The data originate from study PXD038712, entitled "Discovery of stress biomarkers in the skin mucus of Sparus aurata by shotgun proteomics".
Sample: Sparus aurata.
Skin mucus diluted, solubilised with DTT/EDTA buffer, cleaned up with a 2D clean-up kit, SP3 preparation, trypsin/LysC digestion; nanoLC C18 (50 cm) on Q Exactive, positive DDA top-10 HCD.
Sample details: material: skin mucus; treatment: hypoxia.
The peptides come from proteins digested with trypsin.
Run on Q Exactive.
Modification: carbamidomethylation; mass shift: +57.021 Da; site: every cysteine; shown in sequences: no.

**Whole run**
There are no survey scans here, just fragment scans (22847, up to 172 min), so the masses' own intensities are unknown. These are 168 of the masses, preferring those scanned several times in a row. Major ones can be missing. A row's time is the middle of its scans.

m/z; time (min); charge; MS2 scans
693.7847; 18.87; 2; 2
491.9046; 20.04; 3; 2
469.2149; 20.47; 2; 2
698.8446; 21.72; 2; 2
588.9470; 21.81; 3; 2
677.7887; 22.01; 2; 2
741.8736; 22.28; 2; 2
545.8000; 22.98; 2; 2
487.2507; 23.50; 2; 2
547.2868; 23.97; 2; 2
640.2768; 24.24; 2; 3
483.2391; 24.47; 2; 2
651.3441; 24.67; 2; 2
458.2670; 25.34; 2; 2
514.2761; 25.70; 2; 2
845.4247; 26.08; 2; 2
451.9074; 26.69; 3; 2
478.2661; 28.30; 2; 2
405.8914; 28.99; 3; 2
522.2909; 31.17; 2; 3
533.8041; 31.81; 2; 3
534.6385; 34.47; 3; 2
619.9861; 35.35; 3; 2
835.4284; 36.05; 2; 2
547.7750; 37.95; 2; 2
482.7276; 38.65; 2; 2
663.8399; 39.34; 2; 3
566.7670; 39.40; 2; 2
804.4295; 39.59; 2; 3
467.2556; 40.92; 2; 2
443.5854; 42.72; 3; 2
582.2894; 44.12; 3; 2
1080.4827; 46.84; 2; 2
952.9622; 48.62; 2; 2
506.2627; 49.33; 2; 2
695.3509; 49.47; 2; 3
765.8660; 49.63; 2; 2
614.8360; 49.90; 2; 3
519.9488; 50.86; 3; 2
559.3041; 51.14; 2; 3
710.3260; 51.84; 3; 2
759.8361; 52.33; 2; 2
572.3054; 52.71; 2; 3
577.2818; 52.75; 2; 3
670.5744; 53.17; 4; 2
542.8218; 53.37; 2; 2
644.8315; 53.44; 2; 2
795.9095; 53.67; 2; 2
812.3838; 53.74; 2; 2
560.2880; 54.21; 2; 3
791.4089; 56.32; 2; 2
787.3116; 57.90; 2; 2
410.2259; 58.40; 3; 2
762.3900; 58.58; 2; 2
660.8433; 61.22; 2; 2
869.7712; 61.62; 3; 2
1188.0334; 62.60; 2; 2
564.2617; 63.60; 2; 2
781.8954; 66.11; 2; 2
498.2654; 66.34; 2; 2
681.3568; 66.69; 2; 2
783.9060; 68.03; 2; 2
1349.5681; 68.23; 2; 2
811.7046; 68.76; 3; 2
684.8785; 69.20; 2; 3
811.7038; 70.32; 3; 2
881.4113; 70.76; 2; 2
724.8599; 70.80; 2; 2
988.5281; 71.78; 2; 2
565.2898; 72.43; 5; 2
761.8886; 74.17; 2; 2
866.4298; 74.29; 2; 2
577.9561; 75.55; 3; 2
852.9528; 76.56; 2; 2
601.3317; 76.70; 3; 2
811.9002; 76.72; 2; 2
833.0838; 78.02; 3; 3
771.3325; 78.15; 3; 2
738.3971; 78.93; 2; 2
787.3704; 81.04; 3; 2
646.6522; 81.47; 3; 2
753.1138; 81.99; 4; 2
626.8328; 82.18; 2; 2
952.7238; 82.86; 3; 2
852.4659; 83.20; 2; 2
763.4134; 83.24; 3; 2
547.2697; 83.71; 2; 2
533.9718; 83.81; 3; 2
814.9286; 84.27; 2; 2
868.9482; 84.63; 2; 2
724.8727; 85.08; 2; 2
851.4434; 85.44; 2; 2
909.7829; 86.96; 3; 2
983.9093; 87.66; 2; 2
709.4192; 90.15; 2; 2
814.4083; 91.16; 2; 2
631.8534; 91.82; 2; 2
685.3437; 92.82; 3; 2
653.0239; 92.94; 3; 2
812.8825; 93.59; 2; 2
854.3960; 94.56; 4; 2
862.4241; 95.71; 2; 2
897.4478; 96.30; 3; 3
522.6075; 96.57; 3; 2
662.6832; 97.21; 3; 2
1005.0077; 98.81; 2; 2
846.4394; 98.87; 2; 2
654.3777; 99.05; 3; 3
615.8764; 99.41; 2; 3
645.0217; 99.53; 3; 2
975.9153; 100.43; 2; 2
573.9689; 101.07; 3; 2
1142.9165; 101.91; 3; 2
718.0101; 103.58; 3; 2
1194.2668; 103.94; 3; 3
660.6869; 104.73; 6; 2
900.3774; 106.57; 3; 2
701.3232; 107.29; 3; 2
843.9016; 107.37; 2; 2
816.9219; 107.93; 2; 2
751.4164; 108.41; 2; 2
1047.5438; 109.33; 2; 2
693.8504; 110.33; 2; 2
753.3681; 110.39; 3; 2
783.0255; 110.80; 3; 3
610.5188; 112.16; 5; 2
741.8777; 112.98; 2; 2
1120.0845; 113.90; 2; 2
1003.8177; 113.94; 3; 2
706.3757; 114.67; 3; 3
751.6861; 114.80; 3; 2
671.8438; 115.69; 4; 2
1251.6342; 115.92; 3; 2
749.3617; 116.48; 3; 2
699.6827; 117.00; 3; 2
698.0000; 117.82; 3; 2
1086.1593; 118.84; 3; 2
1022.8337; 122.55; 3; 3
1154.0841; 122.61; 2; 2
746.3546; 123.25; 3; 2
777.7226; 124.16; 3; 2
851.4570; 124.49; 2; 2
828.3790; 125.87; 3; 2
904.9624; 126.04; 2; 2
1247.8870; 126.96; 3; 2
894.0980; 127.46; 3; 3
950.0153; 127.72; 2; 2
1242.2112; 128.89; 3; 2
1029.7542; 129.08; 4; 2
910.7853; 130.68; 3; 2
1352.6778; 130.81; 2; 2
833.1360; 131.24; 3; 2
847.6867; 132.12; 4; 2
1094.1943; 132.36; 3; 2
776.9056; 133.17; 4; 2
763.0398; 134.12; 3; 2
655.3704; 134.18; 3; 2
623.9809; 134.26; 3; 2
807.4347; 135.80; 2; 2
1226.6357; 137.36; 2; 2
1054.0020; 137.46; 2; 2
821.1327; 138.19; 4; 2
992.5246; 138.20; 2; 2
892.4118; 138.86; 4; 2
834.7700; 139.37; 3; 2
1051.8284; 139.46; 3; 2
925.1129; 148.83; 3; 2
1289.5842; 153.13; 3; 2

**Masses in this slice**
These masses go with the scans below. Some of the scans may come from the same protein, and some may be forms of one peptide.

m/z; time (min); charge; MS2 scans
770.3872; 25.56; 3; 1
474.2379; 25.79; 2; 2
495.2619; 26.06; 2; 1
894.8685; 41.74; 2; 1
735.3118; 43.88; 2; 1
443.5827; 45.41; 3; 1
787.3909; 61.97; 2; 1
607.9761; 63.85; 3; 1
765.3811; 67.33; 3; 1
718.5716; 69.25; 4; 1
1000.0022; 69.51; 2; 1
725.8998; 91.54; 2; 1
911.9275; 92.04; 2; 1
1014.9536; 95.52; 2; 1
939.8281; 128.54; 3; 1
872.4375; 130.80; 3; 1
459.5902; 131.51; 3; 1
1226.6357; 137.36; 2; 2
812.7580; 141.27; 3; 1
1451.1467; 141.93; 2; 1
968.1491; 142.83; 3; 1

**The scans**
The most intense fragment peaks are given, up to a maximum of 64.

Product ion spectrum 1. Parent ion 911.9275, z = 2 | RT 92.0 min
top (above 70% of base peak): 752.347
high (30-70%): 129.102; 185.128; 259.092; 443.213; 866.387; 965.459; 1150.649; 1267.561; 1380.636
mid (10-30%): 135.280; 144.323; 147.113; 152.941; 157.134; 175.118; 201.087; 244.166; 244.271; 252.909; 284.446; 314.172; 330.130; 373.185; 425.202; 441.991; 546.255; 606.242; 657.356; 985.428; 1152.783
Peptide matches:
  IAEELGNMVNPETYDK [near certain, 99%]
Protein: a variant or close relative of Receptor-interacting serine/threonine-protein kinase 3-like (LOC115586810, A0A671YB67)
Peak labels:
| m/z | ion |
|---|---|
| 129.102 | y1-H2O |
| 147.113 | y1 |
| 157.134 | a2 |
| 185.128 | b2 |
| 201.087 | internal AE |
| 259.092 | internal EE |
| 314.172 | b3 |
| 330.130 | internal AEE |
| 425.202 | y3 |
| 443.213 | b4 |
| 606.242 | internal PETYD |
| 752.347 | y6 |
| 866.387 | y7 |
| 965.459 | y8 |
| 1267.561 | y11 |
| 1380.636 | y12 |

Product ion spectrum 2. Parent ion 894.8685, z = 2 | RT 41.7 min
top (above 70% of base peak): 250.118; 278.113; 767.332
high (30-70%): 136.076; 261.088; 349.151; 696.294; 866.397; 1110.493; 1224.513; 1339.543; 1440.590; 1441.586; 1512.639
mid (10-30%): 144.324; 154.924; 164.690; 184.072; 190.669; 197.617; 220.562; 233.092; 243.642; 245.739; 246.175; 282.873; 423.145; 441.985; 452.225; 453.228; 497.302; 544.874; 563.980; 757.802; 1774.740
Peptide matches:
  NYATDDDQVAEDNYR [near certain, 99%]
Protein: Carboxypeptidase (si:ch211-122f10.4, A0A671UEE7)
Peak labels:
| m/z | ion |
|---|---|
| 136.076 | immonium Y |
| 250.118 | a2 |
| 261.088 | b2-NH3 |
| 278.113 | b2 |
| 349.151 | b3 |
| 452.225 | y3 |
| 696.294 | y5 |
| 767.332 | y6 |
| 866.397 | y7 |
| 1224.513 | y10 |
| 1339.543 | y11 |
| 1440.590 | y12 |
| 1441.586 | y12 iso1 |

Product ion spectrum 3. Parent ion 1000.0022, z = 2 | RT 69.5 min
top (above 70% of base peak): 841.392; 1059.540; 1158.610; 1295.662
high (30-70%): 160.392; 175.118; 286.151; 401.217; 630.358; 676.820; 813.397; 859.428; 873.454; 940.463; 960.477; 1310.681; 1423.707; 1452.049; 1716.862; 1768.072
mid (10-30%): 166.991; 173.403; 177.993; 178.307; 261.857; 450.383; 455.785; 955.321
Peptide matches:
  GGVASGFQHVVTNDVEVQR [very likely, 90%]
Protein: Gelsolin (GSN, A0A671U3D8)
Peak labels:
| m/z | ion |
|---|---|
| 175.118 | y1 |
| 286.151 | y2-NH3 |
| 630.358 | y5 |
| 676.820 | b14-NH3²⁺ |
| 813.397 | a9 |
| 841.392 | b9 |
| 859.428 | y7 |
| 940.463 | b10 |
| 960.477 | y8 |
| 1059.540 | y9 |
| 1158.610 | y10 |
| 1295.662 | y11 |
| 1423.707 | y12 |

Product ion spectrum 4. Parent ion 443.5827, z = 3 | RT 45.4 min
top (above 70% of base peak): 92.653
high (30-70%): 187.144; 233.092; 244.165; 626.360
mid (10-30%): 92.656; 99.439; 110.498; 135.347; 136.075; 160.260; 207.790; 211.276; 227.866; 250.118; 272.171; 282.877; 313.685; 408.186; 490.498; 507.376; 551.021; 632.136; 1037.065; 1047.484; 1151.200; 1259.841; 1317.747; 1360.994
Peptide matches:
  NYLQALPEKPR [toss-up, 60%]
  something unlisted [toss-up, 40%]
Protein: Mitogen-activated protein kinase (MAPK3, A0A671UCI2), if the peptide is right
Peak labels:
| m/z | ion |
|---|---|
| 136.075 | immonium Y |
| 250.118 | a2 |
| 272.171 | y2 |
| 313.685 | y5²⁺ |
| 626.360 | y5 |

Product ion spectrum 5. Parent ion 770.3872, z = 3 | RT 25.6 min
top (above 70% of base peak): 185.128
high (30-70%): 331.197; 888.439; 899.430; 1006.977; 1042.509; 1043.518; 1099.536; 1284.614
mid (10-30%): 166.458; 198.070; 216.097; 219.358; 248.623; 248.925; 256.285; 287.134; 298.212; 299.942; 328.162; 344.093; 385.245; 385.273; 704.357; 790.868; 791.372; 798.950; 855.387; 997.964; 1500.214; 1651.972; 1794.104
Peptide matches:
  LALSQAQQNAGQGPGPSGKNEEK [very likely, 90%]
Protein: LUC7-like 3 pre-mRNA splicing factor (luc7l3, A0A671UZ46)
Peak labels:
| m/z | ion |
|---|---|
| 185.128 | b2 |
| 216.097 | internal SQ |
| 287.134 | internal SQA |
| 298.212 | b3 |
| 328.162 | internal QAQ |
| 385.245 | b4 |
| 704.357 | y6 |
| 790.868 | y16-NH3²⁺ |
| 791.372 | y16-NH3²⁺ iso1 |
| 888.439 | y8 |
| 997.964 | y20-NH3²⁺ |
| 1042.509 | y10 |
| 1043.518 | y10 iso1 |
| 1099.536 | y11 |
| 1284.614 | y13 |

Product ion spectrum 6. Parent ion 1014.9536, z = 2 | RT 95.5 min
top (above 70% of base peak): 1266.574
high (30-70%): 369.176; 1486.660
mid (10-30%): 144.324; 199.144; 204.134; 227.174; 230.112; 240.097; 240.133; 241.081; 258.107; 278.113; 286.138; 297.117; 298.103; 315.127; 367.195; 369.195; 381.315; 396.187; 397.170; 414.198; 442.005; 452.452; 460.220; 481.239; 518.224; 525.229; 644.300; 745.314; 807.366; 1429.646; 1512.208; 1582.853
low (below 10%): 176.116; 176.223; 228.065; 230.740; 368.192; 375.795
Peptide matches:
  QEGVEGYPTFNYYNYGK [near certain, 99%]
Protein: Protein disulfide-isomerase A5 (PDIA5, A0A671XHK1)
Peak labels:
| m/z | ion |
|---|---|
| 204.134 | y2 |
| 230.112 | a2 |
| 240.097 | b2-H2O |
| 241.081 | b2-NH3 |
| 258.107 | b2 |
| 278.113 | internal NY |
| 286.138 | internal EGV |
| 297.117 | b3-H2O |
| 298.103 | b3-NH3 |
| 315.127 | b3 |
| 367.195 | y3 |
| 396.187 | b4-H2O |
| 397.170 | b4-NH3 |
| 414.198 | b4 |
| 460.220 | internal PTFN |
| 481.239 | y4 |
| 525.229 | b5-H2O |
| 644.300 | y5 |
| 745.314 | b7-H2O |
| 807.366 | y6 |
| 1266.574 | y10 |
| 1429.646 | y11 |
| 1486.660 | y12 |

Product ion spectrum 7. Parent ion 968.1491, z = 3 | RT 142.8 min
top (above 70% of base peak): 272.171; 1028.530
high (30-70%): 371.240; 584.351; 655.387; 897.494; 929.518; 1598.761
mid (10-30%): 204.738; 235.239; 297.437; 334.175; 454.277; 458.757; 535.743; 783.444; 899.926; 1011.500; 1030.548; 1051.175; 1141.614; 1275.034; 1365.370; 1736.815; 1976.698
Peptide matches:
  AVYLGELATDHDVVDYIMNQANVVPR [very likely, 90%]
Protein: UDP-glucose ceramide glucosyltransferase-like 1 (UGGT1, A0A671YMB6)
Peak labels:
| m/z | ion |
|---|---|
| 272.171 | y2 |
| 334.175 | b3 |
| 371.240 | y3 |
| 584.351 | y5 |
| 655.387 | y6 |
| 783.444 | y7 |
| 897.494 | y8 |
| 1011.500 | y9-NH3 |
| 1028.530 | y9 |
| 1141.614 | y10 |
| 1598.761 | b15 |

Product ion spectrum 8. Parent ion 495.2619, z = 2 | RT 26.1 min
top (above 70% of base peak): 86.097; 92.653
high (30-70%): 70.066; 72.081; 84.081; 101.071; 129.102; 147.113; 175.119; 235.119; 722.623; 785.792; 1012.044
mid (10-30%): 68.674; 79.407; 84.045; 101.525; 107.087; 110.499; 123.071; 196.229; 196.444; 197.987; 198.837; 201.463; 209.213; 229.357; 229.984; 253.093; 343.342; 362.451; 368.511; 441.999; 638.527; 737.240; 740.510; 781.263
Peptide matches: no reliable match

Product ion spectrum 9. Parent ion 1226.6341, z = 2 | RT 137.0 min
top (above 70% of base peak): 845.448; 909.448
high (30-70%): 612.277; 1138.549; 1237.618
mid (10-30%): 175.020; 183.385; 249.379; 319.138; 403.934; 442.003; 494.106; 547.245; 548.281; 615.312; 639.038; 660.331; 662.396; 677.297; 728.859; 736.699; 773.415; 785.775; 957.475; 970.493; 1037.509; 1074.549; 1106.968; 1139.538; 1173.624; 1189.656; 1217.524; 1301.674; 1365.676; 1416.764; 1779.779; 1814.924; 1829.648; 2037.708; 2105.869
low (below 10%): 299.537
Peptide matches:
  LLDFGNLSNLQVTQPTVGM[+15.9949]NFK [very likely, 90%]
Protein: Small ribosomal subunit protein eS17 (RPS17, A0A671TLV1)
Peak labels:
| m/z | ion |
|---|---|
| 319.138 | internal FGN |
| 548.281 | y5-CH4SO |
| 612.277 | y5 |
| 660.331 | b6 |
| 773.415 | b7 |
| 845.448 | y8-CH4SO |
| 909.448 | y8 |
| 1037.509 | y9 |
| 1074.549 | y10-CH4SO |
| 1138.549 | y10 |
| 1173.624 | y11-CH4SO |
| 1237.618 | y11 |
| 1301.674 | y12-CH4SO |
| 1365.676 | y12 |

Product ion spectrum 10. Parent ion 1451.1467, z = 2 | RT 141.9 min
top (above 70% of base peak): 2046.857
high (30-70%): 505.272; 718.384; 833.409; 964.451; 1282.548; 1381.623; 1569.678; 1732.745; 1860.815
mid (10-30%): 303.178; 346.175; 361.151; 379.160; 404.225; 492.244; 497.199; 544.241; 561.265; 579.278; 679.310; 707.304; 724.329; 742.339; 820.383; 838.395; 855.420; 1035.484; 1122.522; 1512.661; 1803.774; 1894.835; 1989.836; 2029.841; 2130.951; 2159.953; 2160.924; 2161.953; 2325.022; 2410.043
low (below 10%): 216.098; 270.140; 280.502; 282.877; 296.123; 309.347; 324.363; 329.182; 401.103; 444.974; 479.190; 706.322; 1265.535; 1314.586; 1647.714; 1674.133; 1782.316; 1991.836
Peptide matches:
  YTNLSYIGEGAYGMVCSAMDNVTTQR [near certain, 99%]
Protein: Mitogen-activated protein kinase (MAPK3, A0A671UCI2)
Peak labels:
| m/z | ion |
|---|---|
| 216.098 | internal TN |
| 303.178 | y2 |
| 329.182 | internal TNL |
| 361.151 | b3-H2O |
| 379.160 | b3 |
| 404.225 | y3 |
| 492.244 | b4 |
| 505.272 | y4 |
| 561.265 | b5-H2O |
| 579.278 | b5 |
| 718.384 | y6 |
| 724.329 | b6-H2O |
| 742.339 | b6 |
| 833.409 | y7 |
| 838.395 | b7-NH3 |
| 855.420 | b7 |
| 964.451 | y8 |
| 1035.484 | y9 |
| 1122.522 | y10 |
| 1265.535 | y11-NH3 |
| 1282.548 | y11 |
| 1314.586 | b12-H2O |
| 1381.623 | y12 |
| 1512.661 | y13 |
| 1569.678 | y14 |
| 1732.745 | y15 |
| 1803.774 | y16 |
| 1860.815 | y17 |
| 1989.836 | y18 |
| 2029.841 | y19-NH3 |
| 2046.857 | y19 |
| 2159.953 | y20 |
| 2410.043 | y22 |

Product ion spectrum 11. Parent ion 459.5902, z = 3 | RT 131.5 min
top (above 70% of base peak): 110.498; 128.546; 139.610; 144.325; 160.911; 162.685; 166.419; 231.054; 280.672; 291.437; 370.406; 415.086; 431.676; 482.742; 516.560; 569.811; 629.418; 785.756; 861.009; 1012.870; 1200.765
Peptide matches: unidentified

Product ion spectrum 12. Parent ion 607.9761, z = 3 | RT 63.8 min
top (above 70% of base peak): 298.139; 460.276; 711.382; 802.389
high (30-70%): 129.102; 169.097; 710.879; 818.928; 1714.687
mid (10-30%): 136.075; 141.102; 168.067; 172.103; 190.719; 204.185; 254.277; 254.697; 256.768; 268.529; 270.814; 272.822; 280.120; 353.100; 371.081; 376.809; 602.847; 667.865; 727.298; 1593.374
Peptide matches:
  EGSQSEVADTRLFQVR [toss-up, 60%]
  something unlisted [toss-up, 40%]
Protein: Gelsolin (GSN, A0A671U3D8), if the peptide is right
Peak labels:
| m/z | ion |
|---|---|
| 460.276 | y7²⁺ |
| 602.847 | y10²⁺ |
| 710.879 | y12²⁺ |
| 711.382 | y12²⁺ iso1 |

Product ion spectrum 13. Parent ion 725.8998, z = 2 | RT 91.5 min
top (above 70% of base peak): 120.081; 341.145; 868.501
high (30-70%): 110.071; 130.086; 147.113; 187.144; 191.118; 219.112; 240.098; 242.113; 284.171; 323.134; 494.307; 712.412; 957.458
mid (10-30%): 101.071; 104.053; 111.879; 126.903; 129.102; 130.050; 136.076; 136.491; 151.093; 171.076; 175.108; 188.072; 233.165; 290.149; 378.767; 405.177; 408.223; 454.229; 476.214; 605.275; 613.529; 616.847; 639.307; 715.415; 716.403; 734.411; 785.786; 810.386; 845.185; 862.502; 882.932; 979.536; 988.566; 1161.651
Peptide matches:
  FAADAIKLETMIK [near certain, 99%]
Protein: Transaldolase (TALDO1, A0A671TRA6)
Peak labels:
| m/z | ion |
|---|---|
| 104.053 | immonium M |
| 120.081 | immonium F |
| 129.102 | y1-H2O |
| 130.086 | y1-NH3 |
| 147.113 | y1 |
| 191.118 | a2 |
| 219.112 | b2 |
| 290.149 | b3 |
| 405.177 | b4 |
| 476.214 | b5 |
| 616.847 | y11²⁺ |
| 716.403 | y6-H2O |
| 734.411 | y6 |
| 862.502 | y7 |
| 1161.651 | y10 |

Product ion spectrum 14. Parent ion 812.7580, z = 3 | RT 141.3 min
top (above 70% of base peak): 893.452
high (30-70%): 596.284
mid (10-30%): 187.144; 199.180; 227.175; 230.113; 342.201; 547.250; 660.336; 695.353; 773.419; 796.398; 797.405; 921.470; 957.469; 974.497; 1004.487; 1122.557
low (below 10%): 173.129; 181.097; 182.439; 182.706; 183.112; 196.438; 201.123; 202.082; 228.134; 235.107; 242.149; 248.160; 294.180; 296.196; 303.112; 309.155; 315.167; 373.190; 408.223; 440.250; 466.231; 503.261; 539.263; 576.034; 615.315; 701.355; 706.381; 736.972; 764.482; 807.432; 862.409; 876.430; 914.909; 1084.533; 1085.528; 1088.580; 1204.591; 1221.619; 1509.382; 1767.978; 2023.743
Relative to scan 9, this peptide measures about 16.00 Da lighter. Recurring here: that scan's b6 and b7. Moved by the same mass: that scan's y5 to 596.284, y8 to 893.452, y10 to 1122.557, y11 to 1221.619.
Peptide matches:
  LLDFGNLSNLQVTQPTVGMNFK [near certain, 99%]
Protein: Small ribosomal subunit protein eS17 (RPS17, A0A671TLV1)
Peak labels:
| m/z | ion |
|---|---|
| 173.129 | internal LS-CO |
| 183.112 | internal LS-H2O |
| 199.180 | a2 |
| 201.123 | internal LS |
| 202.082 | internal SN |
| 227.175 | b2 |
| 228.134 | internal NL |
| 230.113 | internal TQ |
| 242.149 | internal LQ |
| 294.180 | y2 |
| 303.112 | internal GMN |
| 315.167 | internal NLS |
| 342.201 | b3 |
| 408.223 | y3 |
| 539.263 | y4 |
| 596.284 | y5 |
| 660.336 | b6 |
| 695.353 | y6 |
| 773.419 | b7 |
| 796.398 | y7 |
| 797.405 | y7 iso1 |
| 876.430 | y8-NH3 |
| 893.452 | y8 |
| 957.469 | b9-NH3 |
| 974.497 | b9 |
| 1004.487 | y9-NH3 |
| 1122.557 | y10 |
| 1204.591 | y11-NH3 |
| 1221.619 | y11 |

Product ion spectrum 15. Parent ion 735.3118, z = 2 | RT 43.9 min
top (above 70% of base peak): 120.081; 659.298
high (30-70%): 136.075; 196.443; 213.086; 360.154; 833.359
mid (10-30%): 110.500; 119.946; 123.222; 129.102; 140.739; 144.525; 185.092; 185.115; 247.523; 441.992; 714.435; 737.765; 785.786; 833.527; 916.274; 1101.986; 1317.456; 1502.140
Peptide matches:
  DPFYNSSPADNDK [very likely, 90%]
Protein: Interferon-induced protein 44-like (LOC115574114, A0A671TXC7)
Peak labels:
| m/z | ion |
|---|---|
| 120.081 | immonium F |
| 129.102 | y1-H2O |
| 136.075 | immonium Y |
| 185.092 | a2 |
| 213.086 | b2 |
| 360.154 | b3 |
| 659.298 | y6 |
| 833.359 | y8 |

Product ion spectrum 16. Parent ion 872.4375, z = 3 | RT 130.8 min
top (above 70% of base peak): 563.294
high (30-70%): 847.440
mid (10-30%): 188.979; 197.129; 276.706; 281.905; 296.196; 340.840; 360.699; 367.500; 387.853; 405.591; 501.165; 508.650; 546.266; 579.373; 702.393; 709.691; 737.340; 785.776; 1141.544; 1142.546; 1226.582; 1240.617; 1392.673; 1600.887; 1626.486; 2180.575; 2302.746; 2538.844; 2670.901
Peptide matches:
  AYYEQTGVGPLPVVMYNGIPYQR [toss-up, 60%]
  something unlisted [toss-up, 40%]
Protein: UDP-glucose ceramide glucosyltransferase-like 1 (UGGT1, A0A671YMB6), if the peptide is right
Peak labels:
| m/z | ion |
|---|---|
| 296.196 | internal PVV |
| 546.266 | y4-NH3 |
| 563.294 | y4 |
| 847.440 | y7 |
| 1141.544 | y9 |
| 1142.546 | y9 iso1 |
| 1240.617 | y10 |

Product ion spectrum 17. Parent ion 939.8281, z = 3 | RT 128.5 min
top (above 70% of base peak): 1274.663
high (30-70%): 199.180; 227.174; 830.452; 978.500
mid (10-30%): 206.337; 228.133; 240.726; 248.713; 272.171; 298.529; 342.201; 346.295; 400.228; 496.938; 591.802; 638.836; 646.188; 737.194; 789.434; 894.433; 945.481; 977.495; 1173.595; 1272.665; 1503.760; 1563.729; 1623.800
Compared with scan 14, the neutral mass is about 381.21 Da heavier. Recurring here: scan 14's b2 and b3. Shifted by that mass: scan 14's y3 to 789.434 (y6 here), y5 to 977.495 (y8 here), y8 to 1274.663 (y11 here), y10 to 1503.760 (y13 here).
Peptide matches:
  LLDFGNLSNLQVTQPTVGMNFKQPR [very likely, 90%]
Protein: Small ribosomal subunit protein eS17 (RPS17, A0A671TLV1)
Peak labels:
| m/z | ion |
|---|---|
| 199.180 | a2 |
| 227.174 | b2 |
| 228.133 | internal NL |
| 272.171 | y2 |
| 342.201 | b3 |
| 400.228 | y3 |
| 789.434 | y6 |
| 977.495 | y8 |
| 1274.663 | y11 |
| 1503.760 | y13 |

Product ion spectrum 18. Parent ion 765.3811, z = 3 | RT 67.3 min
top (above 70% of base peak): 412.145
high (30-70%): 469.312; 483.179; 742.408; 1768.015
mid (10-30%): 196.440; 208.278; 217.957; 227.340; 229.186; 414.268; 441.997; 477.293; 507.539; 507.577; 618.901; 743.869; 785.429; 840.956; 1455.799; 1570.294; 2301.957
Peptide matches:
  [-17.0265]-QGQDAMPTPNSAMSALNKPPKK [toss-up, 60%]
  something unlisted [toss-up, 40%]
Protein: Microtubule-associated protein RP/EB family member 1 (MAPRE1, A0A671Z0T7), if the peptide is right
Peak labels:
| m/z | ion |
|---|---|
| 412.145 | b4 |
| 469.312 | y4 |
| 483.179 | b5 |
| 840.956 | y16²⁺ |

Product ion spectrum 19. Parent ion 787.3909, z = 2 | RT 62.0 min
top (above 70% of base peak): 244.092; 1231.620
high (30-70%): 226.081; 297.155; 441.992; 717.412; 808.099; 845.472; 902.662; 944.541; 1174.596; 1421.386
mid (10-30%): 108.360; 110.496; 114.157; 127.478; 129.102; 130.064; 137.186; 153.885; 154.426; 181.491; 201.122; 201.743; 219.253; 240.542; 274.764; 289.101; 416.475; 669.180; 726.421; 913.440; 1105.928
Peptide matches:
  ENVGDDVQTDQLIK [very likely, 90%]
Protein: Deoxynucleotidyltransferase terminal-interacting protein 1 (DNTTIP1, A0A671V3W7)
Peak labels:
| m/z | ion |
|---|---|
| 129.102 | y1-H2O |
| 226.081 | b2-H2O |
| 244.092 | b2 |
| 717.412 | y6 |
| 845.472 | y7 |
| 944.541 | y8 |
| 1174.596 | y10 |
| 1231.620 | y11 |

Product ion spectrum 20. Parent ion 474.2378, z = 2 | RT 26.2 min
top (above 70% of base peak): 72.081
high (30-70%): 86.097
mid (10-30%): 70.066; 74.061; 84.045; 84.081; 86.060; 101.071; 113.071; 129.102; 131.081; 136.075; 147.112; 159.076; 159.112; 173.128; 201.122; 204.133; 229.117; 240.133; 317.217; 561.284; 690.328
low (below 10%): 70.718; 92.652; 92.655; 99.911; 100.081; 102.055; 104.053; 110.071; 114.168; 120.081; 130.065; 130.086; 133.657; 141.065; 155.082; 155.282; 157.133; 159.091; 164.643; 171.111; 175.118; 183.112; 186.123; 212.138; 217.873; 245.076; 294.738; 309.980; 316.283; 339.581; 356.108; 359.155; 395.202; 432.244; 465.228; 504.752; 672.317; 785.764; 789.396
Peptide matches:
  GTVEEDLGK [near certain, 99%]
Protein: Endoplasmin (HSP90B1, A0A671XH81)
Peak labels:
| m/z | ion |
|---|---|
| 72.081 | immonium V |
| 74.061 | immonium T |
| 84.045 | immonium E-H2O |
| 84.081 | immonium K-NH3 |
| 86.097 | immonium L/I |
| 102.055 | immonium E |
| 129.102 | y1-H2O |
| 130.086 | y1-NH3 |
| 131.081 | a2 |
| 141.065 | b2-H2O |
| 147.112 | y1 |
| 159.076 | b2 |
| 171.111 | internal LG |
| 173.128 | internal TV-CO |
| 183.112 | internal TV-H2O |
| 186.123 | y2-H2O |
| 201.122 | internal TV |
| 204.133 | y2 |
| 229.117 | internal VE |
| 240.133 | b3-H2O |
| 245.076 | internal ED |
| 317.217 | y3 |
| 395.202 | y7²⁺ |
| 432.244 | y4 |
| 465.228 | precursor-H2O²⁺ |
| 561.284 | y5 |
| 672.317 | y6-H2O |
| 690.328 | y6 |
| 789.396 | y7 |

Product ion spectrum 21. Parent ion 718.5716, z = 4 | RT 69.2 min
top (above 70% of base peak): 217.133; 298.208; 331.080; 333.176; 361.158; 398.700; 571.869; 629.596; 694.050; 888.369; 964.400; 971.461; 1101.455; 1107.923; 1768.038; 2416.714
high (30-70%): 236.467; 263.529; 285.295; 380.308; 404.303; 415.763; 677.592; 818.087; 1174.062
Peptide matches:
  VPFDASTLHQSDAMAAQHGMVDGGDGEK [toss-up, 60%]
  something unlisted [toss-up, 40%]
Protein: Gelsolin (GSN, A0A671U3D8), if the peptide is right
Peak labels:
| m/z | ion |
|---|---|
| 333.176 | y3 |
| 888.369 | y18²⁺ |
| 964.400 | y10 |
| 1101.455 | y11 |

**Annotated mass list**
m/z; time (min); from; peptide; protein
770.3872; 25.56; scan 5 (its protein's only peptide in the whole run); LALSQAQQNAGQGPGPSGKNEEK; luc7l3 (rests on one peptide)
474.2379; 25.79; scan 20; GTVEEDLGK; HSP90B1
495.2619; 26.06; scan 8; no label; -
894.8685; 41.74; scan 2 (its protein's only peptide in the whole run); NYATDDDQVAEDNYR; si:ch211-122f10.4 (rests on one peptide)
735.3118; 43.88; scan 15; DPFYNSSPADNDK; Interferon-induced protein 44-like (A0A671TXC7)
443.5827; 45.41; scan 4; NYLQALPEKPR (uncertain); MAPK3, if the peptide is right
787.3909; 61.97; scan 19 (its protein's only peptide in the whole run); ENVGDDVQTDQLIK; DNTTIP1 (rests on one peptide)
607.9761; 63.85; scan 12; EGSQSEVADTRLFQVR (uncertain); GSN, if the peptide is right
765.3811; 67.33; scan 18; [-17.0265]-QGQDAMPTPNSAMSALNKPPKK (uncertain); MAPRE1, if the peptide is right
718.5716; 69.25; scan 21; VPFDASTLHQSDAMAAQHGMVDGGDGEK (uncertain); GSN, if the peptide is right
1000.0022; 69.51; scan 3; GGVASGFQHVVTNDVEVQR; GSN
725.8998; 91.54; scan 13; FAADAIKLETMIK; TALDO1
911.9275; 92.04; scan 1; IAEELGNMVNPETYDK; a variant or close relative of Receptor-interacting serine/threonine-protein kinase 3-like (A0A671YB67)
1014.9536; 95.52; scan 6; QEGVEGYPTFNYYNYGK; PDIA5
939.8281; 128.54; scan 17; LLDFGNLSNLQVTQPTVGMNFKQPR; RPS17
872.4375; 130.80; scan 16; AYYEQTGVGPLPVVMYNGIPYQR (uncertain); UGGT1, if the peptide is right
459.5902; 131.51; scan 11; no label; -
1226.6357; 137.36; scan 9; LLDFGNLSNLQVTQPTVGM[+15.9949]NFK; RPS17
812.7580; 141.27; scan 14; LLDFGNLSNLQVTQPTVGMNFK; RPS17
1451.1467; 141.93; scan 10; YTNLSYIGEGAYGMVCSAMDNVTTQR; MAPK3
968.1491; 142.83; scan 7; AVYLGELATDHDVVDYIMNQANVVPR; UGGT1

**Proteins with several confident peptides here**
- Scans 9, 14 and 17: 2 peptides of Small ribosomal subunit protein eS17 (RPS17, A0A671TLV1). These scans cover residues 108-132 of its 134 residues.